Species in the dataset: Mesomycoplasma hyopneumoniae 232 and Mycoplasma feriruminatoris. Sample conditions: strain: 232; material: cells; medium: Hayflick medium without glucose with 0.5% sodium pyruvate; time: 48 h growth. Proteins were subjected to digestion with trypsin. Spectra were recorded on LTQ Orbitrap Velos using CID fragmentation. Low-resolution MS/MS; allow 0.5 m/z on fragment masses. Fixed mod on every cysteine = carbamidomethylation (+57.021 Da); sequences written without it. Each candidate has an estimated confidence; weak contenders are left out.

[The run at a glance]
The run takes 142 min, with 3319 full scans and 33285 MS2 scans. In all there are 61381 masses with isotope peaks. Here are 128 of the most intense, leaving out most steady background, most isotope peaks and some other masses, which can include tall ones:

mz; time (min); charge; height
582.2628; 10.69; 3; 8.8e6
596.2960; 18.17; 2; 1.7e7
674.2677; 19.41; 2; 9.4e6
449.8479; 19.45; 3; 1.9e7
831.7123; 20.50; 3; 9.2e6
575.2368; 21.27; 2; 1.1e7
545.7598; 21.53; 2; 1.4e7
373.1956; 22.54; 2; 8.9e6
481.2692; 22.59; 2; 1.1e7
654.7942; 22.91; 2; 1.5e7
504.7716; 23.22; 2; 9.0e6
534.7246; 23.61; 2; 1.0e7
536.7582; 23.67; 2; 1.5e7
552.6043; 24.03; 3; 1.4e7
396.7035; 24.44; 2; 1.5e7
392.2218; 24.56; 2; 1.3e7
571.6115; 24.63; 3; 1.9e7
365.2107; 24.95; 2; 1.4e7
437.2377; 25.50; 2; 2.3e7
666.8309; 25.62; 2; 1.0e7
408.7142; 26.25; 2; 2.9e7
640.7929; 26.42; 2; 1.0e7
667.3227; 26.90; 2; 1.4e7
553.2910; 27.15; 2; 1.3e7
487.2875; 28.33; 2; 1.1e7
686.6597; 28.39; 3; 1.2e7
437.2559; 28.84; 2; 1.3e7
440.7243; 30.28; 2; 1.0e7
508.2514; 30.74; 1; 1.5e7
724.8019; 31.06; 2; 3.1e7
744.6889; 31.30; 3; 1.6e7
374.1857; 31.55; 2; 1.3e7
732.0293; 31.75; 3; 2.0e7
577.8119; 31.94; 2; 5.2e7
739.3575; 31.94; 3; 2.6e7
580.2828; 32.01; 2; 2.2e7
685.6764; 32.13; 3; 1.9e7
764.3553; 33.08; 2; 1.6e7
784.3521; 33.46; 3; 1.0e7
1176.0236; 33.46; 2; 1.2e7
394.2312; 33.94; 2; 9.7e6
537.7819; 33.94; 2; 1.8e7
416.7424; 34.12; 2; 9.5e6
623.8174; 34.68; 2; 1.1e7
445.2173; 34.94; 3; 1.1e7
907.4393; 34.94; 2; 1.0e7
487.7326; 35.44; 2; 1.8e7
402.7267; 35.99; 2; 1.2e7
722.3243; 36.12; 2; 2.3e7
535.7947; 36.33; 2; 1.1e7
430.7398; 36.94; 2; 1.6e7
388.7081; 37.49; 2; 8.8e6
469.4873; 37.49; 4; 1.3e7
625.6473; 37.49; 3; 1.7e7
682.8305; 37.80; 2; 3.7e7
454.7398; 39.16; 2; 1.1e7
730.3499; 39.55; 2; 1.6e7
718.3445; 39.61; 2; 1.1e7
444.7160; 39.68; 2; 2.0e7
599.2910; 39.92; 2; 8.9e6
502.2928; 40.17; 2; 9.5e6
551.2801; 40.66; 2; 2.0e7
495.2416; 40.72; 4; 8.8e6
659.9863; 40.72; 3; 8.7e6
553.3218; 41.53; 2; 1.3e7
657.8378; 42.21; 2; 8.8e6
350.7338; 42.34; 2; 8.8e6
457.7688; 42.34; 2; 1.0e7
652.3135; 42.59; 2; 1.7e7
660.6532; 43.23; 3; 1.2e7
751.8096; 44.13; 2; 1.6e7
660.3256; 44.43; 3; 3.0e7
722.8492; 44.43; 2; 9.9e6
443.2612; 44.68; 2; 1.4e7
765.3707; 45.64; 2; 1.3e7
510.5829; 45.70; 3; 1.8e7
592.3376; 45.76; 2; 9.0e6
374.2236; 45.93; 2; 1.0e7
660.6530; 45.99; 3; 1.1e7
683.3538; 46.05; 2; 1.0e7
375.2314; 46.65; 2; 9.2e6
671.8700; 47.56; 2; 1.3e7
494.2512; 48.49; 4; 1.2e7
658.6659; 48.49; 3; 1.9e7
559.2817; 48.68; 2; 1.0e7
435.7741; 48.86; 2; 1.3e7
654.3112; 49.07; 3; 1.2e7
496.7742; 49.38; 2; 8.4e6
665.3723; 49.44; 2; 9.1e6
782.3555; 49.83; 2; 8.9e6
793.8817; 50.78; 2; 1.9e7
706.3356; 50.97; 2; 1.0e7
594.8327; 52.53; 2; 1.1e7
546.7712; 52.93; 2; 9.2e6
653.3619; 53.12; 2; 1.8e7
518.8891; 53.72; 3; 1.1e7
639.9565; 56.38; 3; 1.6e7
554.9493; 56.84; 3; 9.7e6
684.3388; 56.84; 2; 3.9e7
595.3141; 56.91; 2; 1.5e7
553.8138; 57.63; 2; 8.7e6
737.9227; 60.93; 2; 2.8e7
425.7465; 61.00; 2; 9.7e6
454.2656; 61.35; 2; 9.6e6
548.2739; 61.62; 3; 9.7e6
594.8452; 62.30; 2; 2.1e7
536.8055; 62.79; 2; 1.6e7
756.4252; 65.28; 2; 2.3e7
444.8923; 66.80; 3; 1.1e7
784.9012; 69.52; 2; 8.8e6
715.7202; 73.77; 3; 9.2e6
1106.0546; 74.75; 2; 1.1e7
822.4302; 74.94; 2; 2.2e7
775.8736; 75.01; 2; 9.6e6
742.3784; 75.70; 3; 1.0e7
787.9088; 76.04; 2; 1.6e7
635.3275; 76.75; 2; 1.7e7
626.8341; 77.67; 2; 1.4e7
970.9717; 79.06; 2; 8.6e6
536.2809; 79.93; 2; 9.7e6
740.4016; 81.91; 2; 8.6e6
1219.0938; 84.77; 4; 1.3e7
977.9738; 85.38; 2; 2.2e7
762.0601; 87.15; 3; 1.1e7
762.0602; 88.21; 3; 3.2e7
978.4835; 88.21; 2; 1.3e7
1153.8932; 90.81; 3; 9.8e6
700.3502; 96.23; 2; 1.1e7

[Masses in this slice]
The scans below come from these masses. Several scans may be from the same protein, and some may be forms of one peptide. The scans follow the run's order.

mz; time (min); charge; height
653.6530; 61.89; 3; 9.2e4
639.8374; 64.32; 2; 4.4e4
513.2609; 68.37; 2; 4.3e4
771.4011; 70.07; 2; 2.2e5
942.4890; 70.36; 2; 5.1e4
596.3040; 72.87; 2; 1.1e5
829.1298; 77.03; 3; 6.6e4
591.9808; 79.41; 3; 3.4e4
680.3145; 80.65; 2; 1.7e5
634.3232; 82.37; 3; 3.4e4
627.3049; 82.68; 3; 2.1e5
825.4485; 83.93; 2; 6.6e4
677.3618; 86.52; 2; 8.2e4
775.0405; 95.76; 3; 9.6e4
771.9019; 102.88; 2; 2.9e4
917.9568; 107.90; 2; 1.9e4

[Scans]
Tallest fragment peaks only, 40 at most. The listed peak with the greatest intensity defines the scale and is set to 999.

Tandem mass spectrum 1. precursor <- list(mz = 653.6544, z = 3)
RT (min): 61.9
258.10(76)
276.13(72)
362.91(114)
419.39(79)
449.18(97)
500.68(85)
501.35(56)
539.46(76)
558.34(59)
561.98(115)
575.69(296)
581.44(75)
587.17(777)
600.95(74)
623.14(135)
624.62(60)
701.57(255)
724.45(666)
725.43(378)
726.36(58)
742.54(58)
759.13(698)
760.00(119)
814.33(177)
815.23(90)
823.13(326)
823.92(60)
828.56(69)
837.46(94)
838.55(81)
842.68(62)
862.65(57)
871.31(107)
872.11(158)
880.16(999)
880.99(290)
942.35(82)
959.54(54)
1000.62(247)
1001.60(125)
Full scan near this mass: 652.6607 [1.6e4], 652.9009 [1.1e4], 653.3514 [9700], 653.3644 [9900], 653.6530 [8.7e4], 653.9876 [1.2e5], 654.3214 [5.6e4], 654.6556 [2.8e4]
Assignment: SLNQDSNSIYIPHVDEK
How sure: confident
Fragment annotation: 880.16 is y15++; 587.17 is y15+++; 759.13 is y13++; 724.45 is y6; 725.43 is y6 M+1; 823.13 is y14++; 701.57 is y12++; 1000.62 is y8; 1001.60 is y8 M+1; 561.98 is b10++; 362.91 is y6++; 837.46 is y7; 500.68 is y8++ or y13-H2O+++; 419.39 is y7++; 258.10 is y2-H2O; 600.95 is y10++; 276.13 is y2; 842.68 is b15++; 558.34 is b5; 959.54 is b9

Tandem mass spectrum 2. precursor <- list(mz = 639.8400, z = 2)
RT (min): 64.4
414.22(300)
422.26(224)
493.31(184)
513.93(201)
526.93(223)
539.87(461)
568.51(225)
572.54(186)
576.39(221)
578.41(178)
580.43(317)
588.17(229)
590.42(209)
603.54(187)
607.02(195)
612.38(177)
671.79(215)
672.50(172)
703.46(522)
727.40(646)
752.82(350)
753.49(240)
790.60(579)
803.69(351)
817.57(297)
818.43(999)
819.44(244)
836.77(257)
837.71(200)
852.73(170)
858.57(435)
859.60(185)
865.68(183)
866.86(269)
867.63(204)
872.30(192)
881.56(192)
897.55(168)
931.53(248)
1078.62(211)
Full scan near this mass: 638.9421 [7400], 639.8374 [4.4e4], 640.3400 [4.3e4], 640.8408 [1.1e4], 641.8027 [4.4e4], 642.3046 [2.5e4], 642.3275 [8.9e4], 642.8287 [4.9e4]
Assignment: no reliable match

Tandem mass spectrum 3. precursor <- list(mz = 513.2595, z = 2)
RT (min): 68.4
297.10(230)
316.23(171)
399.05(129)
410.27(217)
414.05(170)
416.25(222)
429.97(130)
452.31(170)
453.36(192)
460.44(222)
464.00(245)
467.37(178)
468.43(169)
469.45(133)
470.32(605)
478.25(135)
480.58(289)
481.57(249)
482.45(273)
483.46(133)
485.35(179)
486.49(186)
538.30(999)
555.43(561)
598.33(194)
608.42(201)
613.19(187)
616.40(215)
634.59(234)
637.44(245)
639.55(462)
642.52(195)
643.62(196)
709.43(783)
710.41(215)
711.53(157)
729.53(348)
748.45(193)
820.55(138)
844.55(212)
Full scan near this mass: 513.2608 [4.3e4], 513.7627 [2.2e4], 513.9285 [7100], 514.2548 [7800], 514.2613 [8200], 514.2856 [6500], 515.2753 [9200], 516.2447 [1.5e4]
Assignment: STVTVGAIDY
How sure: confident
Fragment annotation: 538.30 is y5; 470.32 is b5-H2O; 729.53 is b8; 637.44 is y6; 297.10 is y2; 410.27 is y3; 616.40 is b7; 844.55 is b9; 598.33 is b7-H2O

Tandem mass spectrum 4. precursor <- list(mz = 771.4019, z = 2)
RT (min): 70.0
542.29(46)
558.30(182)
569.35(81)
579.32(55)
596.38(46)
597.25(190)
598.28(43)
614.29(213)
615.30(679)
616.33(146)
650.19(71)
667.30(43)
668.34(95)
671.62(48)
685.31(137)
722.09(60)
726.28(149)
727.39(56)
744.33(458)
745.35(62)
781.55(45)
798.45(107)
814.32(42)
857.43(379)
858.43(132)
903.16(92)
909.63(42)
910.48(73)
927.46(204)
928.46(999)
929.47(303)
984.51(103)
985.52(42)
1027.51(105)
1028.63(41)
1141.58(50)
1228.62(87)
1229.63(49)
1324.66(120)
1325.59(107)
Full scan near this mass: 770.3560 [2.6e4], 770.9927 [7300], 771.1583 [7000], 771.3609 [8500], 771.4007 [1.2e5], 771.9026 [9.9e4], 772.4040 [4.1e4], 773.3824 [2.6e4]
Assignment: AEISNVAIEGPGWAK
How sure: confident
Fragment annotation: 928.46 is y9; 615.30 is y6; 744.33 is y7; 857.43 is y8; 929.47 is y9 M+1; 614.29 is b6; 927.46 is b9; 597.25 is b6-NH3 or y6-H2O; 558.30 is y5; 726.28 is y7-H2O; 616.33 is y6 M+1; 685.31 is b7; 858.43 is y8 M+1; 1324.66 is b13; 1325.59 is b13 M+1; 798.45 is b8; 1027.51 is y10; 984.51 is b10; 668.34 is b7-NH3; 1228.62 is y12; 745.35 is y7 M+1; 1141.58 is y11; 1229.63 is y12 M+1; 671.62 is y13++; 596.38 is b6-H2O; 667.30 is b7-H2O; 985.52 is b10 M+1; 1028.63 is y10 M+1

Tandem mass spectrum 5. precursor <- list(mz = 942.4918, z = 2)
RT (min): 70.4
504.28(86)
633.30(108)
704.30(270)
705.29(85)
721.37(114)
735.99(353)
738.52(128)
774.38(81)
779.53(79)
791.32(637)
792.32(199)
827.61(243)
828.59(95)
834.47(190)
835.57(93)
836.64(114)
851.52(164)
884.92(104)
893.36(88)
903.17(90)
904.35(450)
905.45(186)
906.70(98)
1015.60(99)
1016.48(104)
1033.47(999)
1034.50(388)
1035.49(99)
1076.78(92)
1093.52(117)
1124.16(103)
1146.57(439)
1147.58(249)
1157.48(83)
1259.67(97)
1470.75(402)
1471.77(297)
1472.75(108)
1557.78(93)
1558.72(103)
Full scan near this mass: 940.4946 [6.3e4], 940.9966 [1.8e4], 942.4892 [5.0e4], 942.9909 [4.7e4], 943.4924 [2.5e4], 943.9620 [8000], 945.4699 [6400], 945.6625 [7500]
Assignment: IVNSPNLIELSAENNEK
How sure: confident
Fragment annotation: 1033.47 is y9; 791.32 is y7; 904.35 is y8; 1146.57 is y10; 1470.75 is y13; 1034.50 is y9 M+1; 735.99 is y13++; 1471.77 is y13 M+1; 704.30 is y6; 1147.58 is y10 M+1; 792.32 is y7 M+1; 834.47 is b8-NH3; 905.45 is y8 M+1; 851.52 is b8; 738.52 is b7; 1093.52 is b10; 836.64 is y15++; 721.37 is b7-NH3; 633.30 is y5; 1016.48 is y9-NH3; 1558.72 is y14 M+1; 1259.67 is y11; 1557.78 is y14; 835.57 is b8-NH3 M+1; 504.28 is y4; 705.29 is y6 M+1; 774.38 is y7-NH3; 779.53 is y14++

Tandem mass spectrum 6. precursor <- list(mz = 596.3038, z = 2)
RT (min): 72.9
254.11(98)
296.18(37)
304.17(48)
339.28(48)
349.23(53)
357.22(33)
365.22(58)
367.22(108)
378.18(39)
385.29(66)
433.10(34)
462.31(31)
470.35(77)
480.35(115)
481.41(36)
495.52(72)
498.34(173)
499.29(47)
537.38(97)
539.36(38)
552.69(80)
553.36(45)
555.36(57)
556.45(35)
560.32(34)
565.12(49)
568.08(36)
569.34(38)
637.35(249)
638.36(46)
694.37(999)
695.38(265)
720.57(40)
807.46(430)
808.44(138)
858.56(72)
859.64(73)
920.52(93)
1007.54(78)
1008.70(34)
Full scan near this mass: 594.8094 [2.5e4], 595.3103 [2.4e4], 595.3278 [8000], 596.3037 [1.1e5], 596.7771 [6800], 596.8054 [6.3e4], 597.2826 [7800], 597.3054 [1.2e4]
Assignment: SPSLLGGFEER
How sure: confident
Fragment annotation: 694.37 is y6; 807.46 is y7; 695.38 is y6 M+1; 637.35 is y5; 498.34 is b5; 808.44 is y7 M+1; 480.35 is b5-H2O; 367.22 is b4-H2O; 254.11 is b3-H2O; 537.38 is b6-H2O; 920.52 is y8; 1007.54 is y9; 470.35 is a5; 385.29 is b4; 555.36 is b6; 304.17 is y2; 499.29 is b5 M+1; 638.36 is y5 M+1; 481.41 is b5-H2O M+1; 1008.70 is y9 M+1; 433.10 is y3; 357.22 is a4

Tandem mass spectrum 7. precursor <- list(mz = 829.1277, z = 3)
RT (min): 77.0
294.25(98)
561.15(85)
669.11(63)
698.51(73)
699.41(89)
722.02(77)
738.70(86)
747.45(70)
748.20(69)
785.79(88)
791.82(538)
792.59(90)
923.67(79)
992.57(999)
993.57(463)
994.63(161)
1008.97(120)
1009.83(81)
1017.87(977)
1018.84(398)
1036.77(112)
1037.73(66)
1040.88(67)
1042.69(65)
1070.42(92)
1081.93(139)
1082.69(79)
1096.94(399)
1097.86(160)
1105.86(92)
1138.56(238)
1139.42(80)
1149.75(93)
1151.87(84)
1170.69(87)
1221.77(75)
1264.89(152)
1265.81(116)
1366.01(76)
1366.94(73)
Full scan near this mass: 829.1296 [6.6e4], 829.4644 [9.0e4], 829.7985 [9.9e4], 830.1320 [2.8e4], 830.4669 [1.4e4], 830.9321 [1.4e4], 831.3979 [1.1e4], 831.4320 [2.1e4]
Assignment: IPLKPTCLILDTKPTTNVADFK
How sure: probable
Fragment annotation: 992.57 is y9; 1017.87 is y18++; 791.82 is y21+++; 993.57 is y9 M+1; 1096.94 is b20++; 1138.56 is y20++; 1264.89 is b11; 1081.93 is y19++; 1265.81 is b11 M+1; 1036.77 is b9; 294.25 is y2; 1149.75 is b10; 785.79 is y21-H2O+++ or y21-NH3+++; 738.70 is b13-H2O++; 561.15 is y10++; 923.67 is b8; 1366.01 is b12; 1221.77 is y11; 1366.94 is b12 M+1; 747.45 is b13++; 1037.73 is b9 M+1; 669.11 is y12++

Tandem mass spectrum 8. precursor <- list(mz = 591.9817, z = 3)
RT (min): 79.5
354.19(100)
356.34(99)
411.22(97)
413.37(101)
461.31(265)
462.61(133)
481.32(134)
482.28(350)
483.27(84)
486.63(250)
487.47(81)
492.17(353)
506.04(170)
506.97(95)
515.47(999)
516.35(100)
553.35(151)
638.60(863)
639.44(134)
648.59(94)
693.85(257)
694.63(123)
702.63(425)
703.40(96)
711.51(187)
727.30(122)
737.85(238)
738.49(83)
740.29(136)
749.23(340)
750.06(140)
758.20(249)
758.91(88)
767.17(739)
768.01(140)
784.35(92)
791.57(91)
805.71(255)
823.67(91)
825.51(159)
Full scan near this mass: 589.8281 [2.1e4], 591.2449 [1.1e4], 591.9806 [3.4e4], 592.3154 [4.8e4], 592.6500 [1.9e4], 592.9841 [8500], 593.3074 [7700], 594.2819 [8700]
Assignment: QLEQVFGFNHLSNLK
How sure: confident
Fragment annotation: 515.47 is y9++; 638.60 is y11++; 767.17 is y13++; 702.63 is y12++; 482.28 is b4-NH3; 461.31 is y4; 758.20 is b13++ or y13-H2O++; 711.51 is y6; 825.51 is y7; 481.32 is b4-H2O; 413.37 is y7++; 354.19 is b3-NH3; 356.34 is y3-H2O or y6++; 823.67 is y14++; 483.27 is b4-NH3 M+1

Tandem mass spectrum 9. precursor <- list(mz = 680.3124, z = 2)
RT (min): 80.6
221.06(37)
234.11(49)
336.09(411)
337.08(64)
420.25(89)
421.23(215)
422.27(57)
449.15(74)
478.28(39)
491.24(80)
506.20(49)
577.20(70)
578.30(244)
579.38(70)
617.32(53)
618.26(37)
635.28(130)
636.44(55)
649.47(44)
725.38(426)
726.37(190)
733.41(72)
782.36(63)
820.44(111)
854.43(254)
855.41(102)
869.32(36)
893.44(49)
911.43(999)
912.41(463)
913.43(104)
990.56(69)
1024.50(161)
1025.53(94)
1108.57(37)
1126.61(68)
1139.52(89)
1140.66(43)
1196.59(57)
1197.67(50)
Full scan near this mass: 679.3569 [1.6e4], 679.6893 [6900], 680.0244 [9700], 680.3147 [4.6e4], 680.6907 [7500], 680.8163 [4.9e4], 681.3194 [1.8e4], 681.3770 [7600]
Assignment: YGDLGEFSAWSK
How sure: confident
Fragment annotation: 911.43 is y8; 912.41 is y8 M+1; 725.38 is y6; 336.09 is b3; 854.43 is y7; 578.30 is y5; 421.23 is a4; 726.37 is y6 M+1; 1024.50 is y9; 635.28 is b6; 855.41 is y7 M+1; 1025.53 is y9 M+1; 1139.52 is y10; 420.25 is y3; 491.24 is y4; 449.15 is b4; 579.38 is y5 M+1; 1126.61 is b10; 782.36 is b7; 1196.59 is y11; 636.44 is b6 M+1; 617.32 is b6-H2O; 1197.67 is y11 M+1; 506.20 is b5; 893.44 is y8-H2O; 234.11 is y2; 1140.66 is y10 M+1; 478.28 is a5; 221.06 is b2; 1108.57 is b10-H2O; 869.32 is b8

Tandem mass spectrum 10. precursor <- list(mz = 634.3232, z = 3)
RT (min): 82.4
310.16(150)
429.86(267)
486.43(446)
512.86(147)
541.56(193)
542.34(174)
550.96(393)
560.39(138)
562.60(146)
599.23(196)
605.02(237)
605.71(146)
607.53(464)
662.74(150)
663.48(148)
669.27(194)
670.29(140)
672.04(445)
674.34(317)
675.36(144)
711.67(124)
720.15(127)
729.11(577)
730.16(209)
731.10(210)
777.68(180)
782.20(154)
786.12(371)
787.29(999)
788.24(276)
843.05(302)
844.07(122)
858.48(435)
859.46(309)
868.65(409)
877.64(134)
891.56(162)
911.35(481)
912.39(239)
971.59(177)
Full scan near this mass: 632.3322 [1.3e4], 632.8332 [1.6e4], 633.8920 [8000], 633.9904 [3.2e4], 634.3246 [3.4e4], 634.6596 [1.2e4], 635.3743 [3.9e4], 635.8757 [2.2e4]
Assignment: QSNNNELEIALNHIYK at M+1
How sure: confident
Fragment annotation: 787.29 is y6; 729.11 is y12++; 607.53 is y10++; 486.43 is y8++; 672.04 is y11++; 858.48 is y7; 868.65 is b15-H2O++; 550.96 is y9++; 786.12 is y13++; 674.34 is y5; 859.46 is y7 M+1; 843.05 is y14++; 788.24 is y6 M+1; 429.86 is y7++; 605.02 is b11-H2O++; 669.27 is b6-H2O; 971.59 is y8; 310.16 is y2; 512.86 is b9-H2O++; 562.60 is y14+++; 675.36 is y5 M+1; 560.39 is y4; 877.64 is b15++ or y15-H2O++

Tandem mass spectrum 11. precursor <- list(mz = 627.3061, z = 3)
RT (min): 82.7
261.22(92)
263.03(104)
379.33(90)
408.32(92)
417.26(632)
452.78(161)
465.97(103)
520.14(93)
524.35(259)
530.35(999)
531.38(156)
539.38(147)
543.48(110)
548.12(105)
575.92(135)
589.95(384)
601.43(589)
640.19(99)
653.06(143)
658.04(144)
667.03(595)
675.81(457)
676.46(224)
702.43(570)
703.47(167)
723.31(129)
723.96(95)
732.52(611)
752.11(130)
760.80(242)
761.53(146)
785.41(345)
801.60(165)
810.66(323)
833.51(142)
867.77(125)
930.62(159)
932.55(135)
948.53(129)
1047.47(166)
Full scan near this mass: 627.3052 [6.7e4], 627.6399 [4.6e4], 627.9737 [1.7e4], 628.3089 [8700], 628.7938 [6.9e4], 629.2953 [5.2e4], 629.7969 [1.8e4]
Assignment: GENHTFVFDMTAIGVNK
How sure: confident
Fragment annotation: 530.35 is y5; 417.26 is y4; 732.52 is b13++; 667.03 is b12-H2O++; 601.43 is y6; 702.43 is y7; 675.81 is b12++; 589.95 is b10++; 785.41 is b7; 810.66 is b15++; 524.35 is b9++; 760.80 is b14++; 703.47 is y7 M+1; 1047.47 is b9; 801.60 is b15-H2O++; 531.38 is y5 M+1; 539.38 is b5 or y10-H2O++; 833.51 is y8; 932.55 is b8; 752.11 is b14-H2O++; 948.53 is y9; 867.77 is b16++; 465.97 is y9-H2O++; 640.19 is b11++; 408.32 is y8-H2O++; 261.22 is y2

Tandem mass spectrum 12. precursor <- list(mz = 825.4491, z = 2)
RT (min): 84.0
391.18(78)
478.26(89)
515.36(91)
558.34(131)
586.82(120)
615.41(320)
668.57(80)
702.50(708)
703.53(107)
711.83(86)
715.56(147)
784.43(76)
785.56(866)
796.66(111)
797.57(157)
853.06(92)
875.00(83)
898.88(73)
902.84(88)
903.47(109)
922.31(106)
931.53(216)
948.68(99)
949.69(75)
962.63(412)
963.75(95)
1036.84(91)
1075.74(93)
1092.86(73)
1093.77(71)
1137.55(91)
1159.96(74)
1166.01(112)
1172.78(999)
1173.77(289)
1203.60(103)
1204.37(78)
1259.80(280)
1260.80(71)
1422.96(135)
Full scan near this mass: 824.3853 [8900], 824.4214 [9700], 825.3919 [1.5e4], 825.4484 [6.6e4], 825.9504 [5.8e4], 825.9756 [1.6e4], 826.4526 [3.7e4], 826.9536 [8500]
Assignment: LNYSPIFISGPSGIGK
How sure: confident
Fragment annotation: 1172.78 is y12; 702.50 is y8; 962.63 is y10; 615.41 is y7; 1173.77 is y12 M+1; 1259.80 is y13; 931.53 is b8-NH3; 797.57 is y9-H2O; 1422.96 is y14; 558.34 is b5-NH3 or y6; 703.53 is y8 M+1; 948.68 is b8; 963.75 is y10 M+1; 1075.74 is y11; 478.26 is b4; 391.18 is b3; 949.69 is b8 M+1; 1092.86 is b10; 1260.80 is y13 M+1

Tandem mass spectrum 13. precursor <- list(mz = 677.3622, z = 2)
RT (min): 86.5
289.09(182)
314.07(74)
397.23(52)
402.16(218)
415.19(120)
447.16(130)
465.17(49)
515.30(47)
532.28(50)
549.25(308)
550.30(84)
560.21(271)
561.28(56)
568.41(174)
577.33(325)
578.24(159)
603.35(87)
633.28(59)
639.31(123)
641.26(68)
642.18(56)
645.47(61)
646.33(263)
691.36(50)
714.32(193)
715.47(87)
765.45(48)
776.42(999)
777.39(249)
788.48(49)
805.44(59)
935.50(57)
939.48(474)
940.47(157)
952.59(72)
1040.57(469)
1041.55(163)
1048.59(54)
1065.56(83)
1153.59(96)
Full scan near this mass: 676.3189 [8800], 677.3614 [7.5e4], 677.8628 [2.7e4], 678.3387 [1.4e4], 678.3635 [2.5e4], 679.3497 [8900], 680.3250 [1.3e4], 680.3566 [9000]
Assignment: AEITYLNFINR
How sure: confident
Fragment annotation: 776.42 is y6; 939.48 is y7; 1040.57 is y8; 577.33 is y9++; 549.25 is y4; 560.21 is b5-H2O; 646.33 is y5-NH3; 777.39 is y6 M+1; 402.16 is y3; 289.09 is y2; 568.41 is y9-H2O++; 1041.55 is y8 M+1; 940.47 is y7 M+1; 415.19 is b4; 1153.59 is y9; 550.30 is y4 M+1; 1065.56 is b9; 314.07 is b3; 952.59 is b8; 805.44 is b7; 935.50 is b8-NH3; 561.28 is b5-H2O M+1; 1048.59 is b9-NH3; 397.23 is b4-H2O; 691.36 is b6; 532.28 is y4-NH3; 788.48 is b7-NH3

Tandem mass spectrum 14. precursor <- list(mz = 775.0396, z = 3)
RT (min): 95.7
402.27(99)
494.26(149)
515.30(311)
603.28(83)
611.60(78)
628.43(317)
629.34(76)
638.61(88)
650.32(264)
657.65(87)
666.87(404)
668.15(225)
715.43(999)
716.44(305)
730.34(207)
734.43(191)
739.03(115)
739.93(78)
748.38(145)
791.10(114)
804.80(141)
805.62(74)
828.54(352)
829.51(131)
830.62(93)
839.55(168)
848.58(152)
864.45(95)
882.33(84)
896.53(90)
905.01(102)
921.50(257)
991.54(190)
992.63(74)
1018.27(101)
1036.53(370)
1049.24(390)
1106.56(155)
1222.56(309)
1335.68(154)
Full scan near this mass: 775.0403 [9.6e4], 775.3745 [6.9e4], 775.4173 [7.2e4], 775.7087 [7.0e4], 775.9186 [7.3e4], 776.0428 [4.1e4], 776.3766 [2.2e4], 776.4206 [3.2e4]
Assignment: PESERMPCTEDYLSLILNR
How sure: confident
Fragment annotation: 715.43 is y6; 666.87 is b11++; 1049.24 is y17++; 828.54 is y7; 628.43 is y5; 515.30 is y4; 716.44 is y6 M+1; 730.34 is b6; 991.54 is y8; 839.55 is b14-H2O++; 1106.56 is y9; 848.58 is b14++; 494.26 is b8++; 748.38 is b12++; 804.80 is b13++; 829.51 is y7 M+1; 905.01 is b15++; 1018.27 is b17++; 402.27 is y3; 657.65 is b11-H2O++; 629.34 is y5 M+1; 992.63 is y8 M+1

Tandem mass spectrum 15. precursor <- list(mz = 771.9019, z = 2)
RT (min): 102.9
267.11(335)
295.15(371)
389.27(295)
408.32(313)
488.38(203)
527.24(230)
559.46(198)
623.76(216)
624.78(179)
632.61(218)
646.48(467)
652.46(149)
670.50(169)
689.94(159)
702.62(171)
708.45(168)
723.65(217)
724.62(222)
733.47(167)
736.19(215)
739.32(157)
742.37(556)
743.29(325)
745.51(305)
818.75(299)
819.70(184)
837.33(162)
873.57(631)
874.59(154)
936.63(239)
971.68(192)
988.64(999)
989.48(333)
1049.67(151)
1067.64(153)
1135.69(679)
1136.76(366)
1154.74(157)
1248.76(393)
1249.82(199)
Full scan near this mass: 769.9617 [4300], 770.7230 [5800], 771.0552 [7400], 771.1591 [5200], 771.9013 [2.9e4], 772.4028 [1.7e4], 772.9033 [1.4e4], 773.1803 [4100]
Assignment: FFLFDLNSAVNAGK
How sure: confident
Fragment annotation: 988.64 is y10; 1135.69 is y11; 873.57 is y9; 646.48 is y7; 1248.76 is y12; 295.15 is b2; 1136.76 is y11 M+1; 267.11 is a2; 989.48 is y10 M+1; 408.32 is b3; 389.27 is y4; 488.38 is y5; 1249.82 is y12 M+1; 559.46 is y6; 670.50 is b5; 1154.74 is b10; 874.59 is y9 M+1; 652.46 is b5-H2O

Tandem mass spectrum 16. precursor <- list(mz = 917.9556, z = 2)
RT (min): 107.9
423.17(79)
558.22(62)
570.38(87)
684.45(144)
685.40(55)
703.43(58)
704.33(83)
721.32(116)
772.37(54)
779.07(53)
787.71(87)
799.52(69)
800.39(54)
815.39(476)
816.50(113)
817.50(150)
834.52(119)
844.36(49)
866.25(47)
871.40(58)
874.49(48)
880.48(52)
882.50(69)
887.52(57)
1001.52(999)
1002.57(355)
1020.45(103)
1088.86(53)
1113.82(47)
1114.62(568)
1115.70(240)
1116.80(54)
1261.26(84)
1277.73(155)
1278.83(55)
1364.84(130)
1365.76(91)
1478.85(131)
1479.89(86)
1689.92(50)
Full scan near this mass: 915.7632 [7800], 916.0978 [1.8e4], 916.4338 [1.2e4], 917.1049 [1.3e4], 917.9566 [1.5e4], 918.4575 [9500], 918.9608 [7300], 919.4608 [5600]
Assignment: NELNSYISVMNFIYK
How sure: confident
Fragment annotation: 1001.52 is y8; 1114.62 is y9; 815.39 is y6; 1002.57 is y8 M+1; 1115.70 is y9 M+1; 1277.73 is y10; 817.50 is b7-NH3; 684.45 is y5; 1478.85 is y12; 1364.84 is y11; 834.52 is b7; 721.32 is b6; 1020.45 is b9; 1365.76 is y11 M+1; 570.38 is y4; 787.71 is y13-H2O++; 1479.89 is y12 M+1; 704.33 is b6-NH3; 423.17 is y3; 558.22 is b5; 703.43 is b6-H2O; 685.40 is y5 M+1; 1278.83 is y10 M+1

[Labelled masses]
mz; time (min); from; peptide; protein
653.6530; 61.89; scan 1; SLNQDSNSIYIPHVDEK; mhp695
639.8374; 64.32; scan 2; not assigned; -
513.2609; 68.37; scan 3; STVTVGAIDY; mhp475
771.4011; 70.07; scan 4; AEISNVAIEGPGWAK; mhp475
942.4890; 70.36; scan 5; IVNSPNLIELSAENNEK; mhp695
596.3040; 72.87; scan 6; SPSLLGGFEER; dnaA
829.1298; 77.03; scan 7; IPLKPTCLILDTKPTTNVADFK; mhp475
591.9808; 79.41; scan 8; QLEQVFGFNHLSNLK; mhp475
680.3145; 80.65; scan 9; YGDLGEFSAWSK; mhp475
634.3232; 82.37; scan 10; QSNNNELEIALNHIYK at M+1; dnaA
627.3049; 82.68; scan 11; GENHTFVFDMTAIGVNK; mhp475
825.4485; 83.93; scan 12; LNYSPIFISGPSGIGK; dnaA
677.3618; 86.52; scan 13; AEITYLNFINR; mhp695
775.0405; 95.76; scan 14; PESERMPCTEDYLSLILNR; -
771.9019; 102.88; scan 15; FFLFDLNSAVNAGK; mhp695
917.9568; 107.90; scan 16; NELNSYISVMNFIYK; mhp695

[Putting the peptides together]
- Scans 1, 5, 13, 15 and 16: 5 peptides of Lipoprotein (mhp695, Q5ZZL3, Mesomycoplasma hyopneumoniae). These scans cover residues 56-72, 81-94, 110-120, 133-149 and 285-299 of its 359 residues.
- Scans 3, 4, 7, 8, 9 and 11: 6 peptides of Cof-type HAD-IIB family hydrolase (mhp475, Q600I0, Mesomycoplasma hyopneumoniae). These scans cover residues 108-122, 129-143, 151-172, 179-207 and 297-306 of its 306 residues.
- Scans 6, 10 and 12: 3 peptides of Chromosomal replication initiator protein DnaA (dnaA, Q602E9, Mesomycoplasma hyopneumoniae). These scans cover residues 143-158, 252-262 and 438-453 of its 463 residues.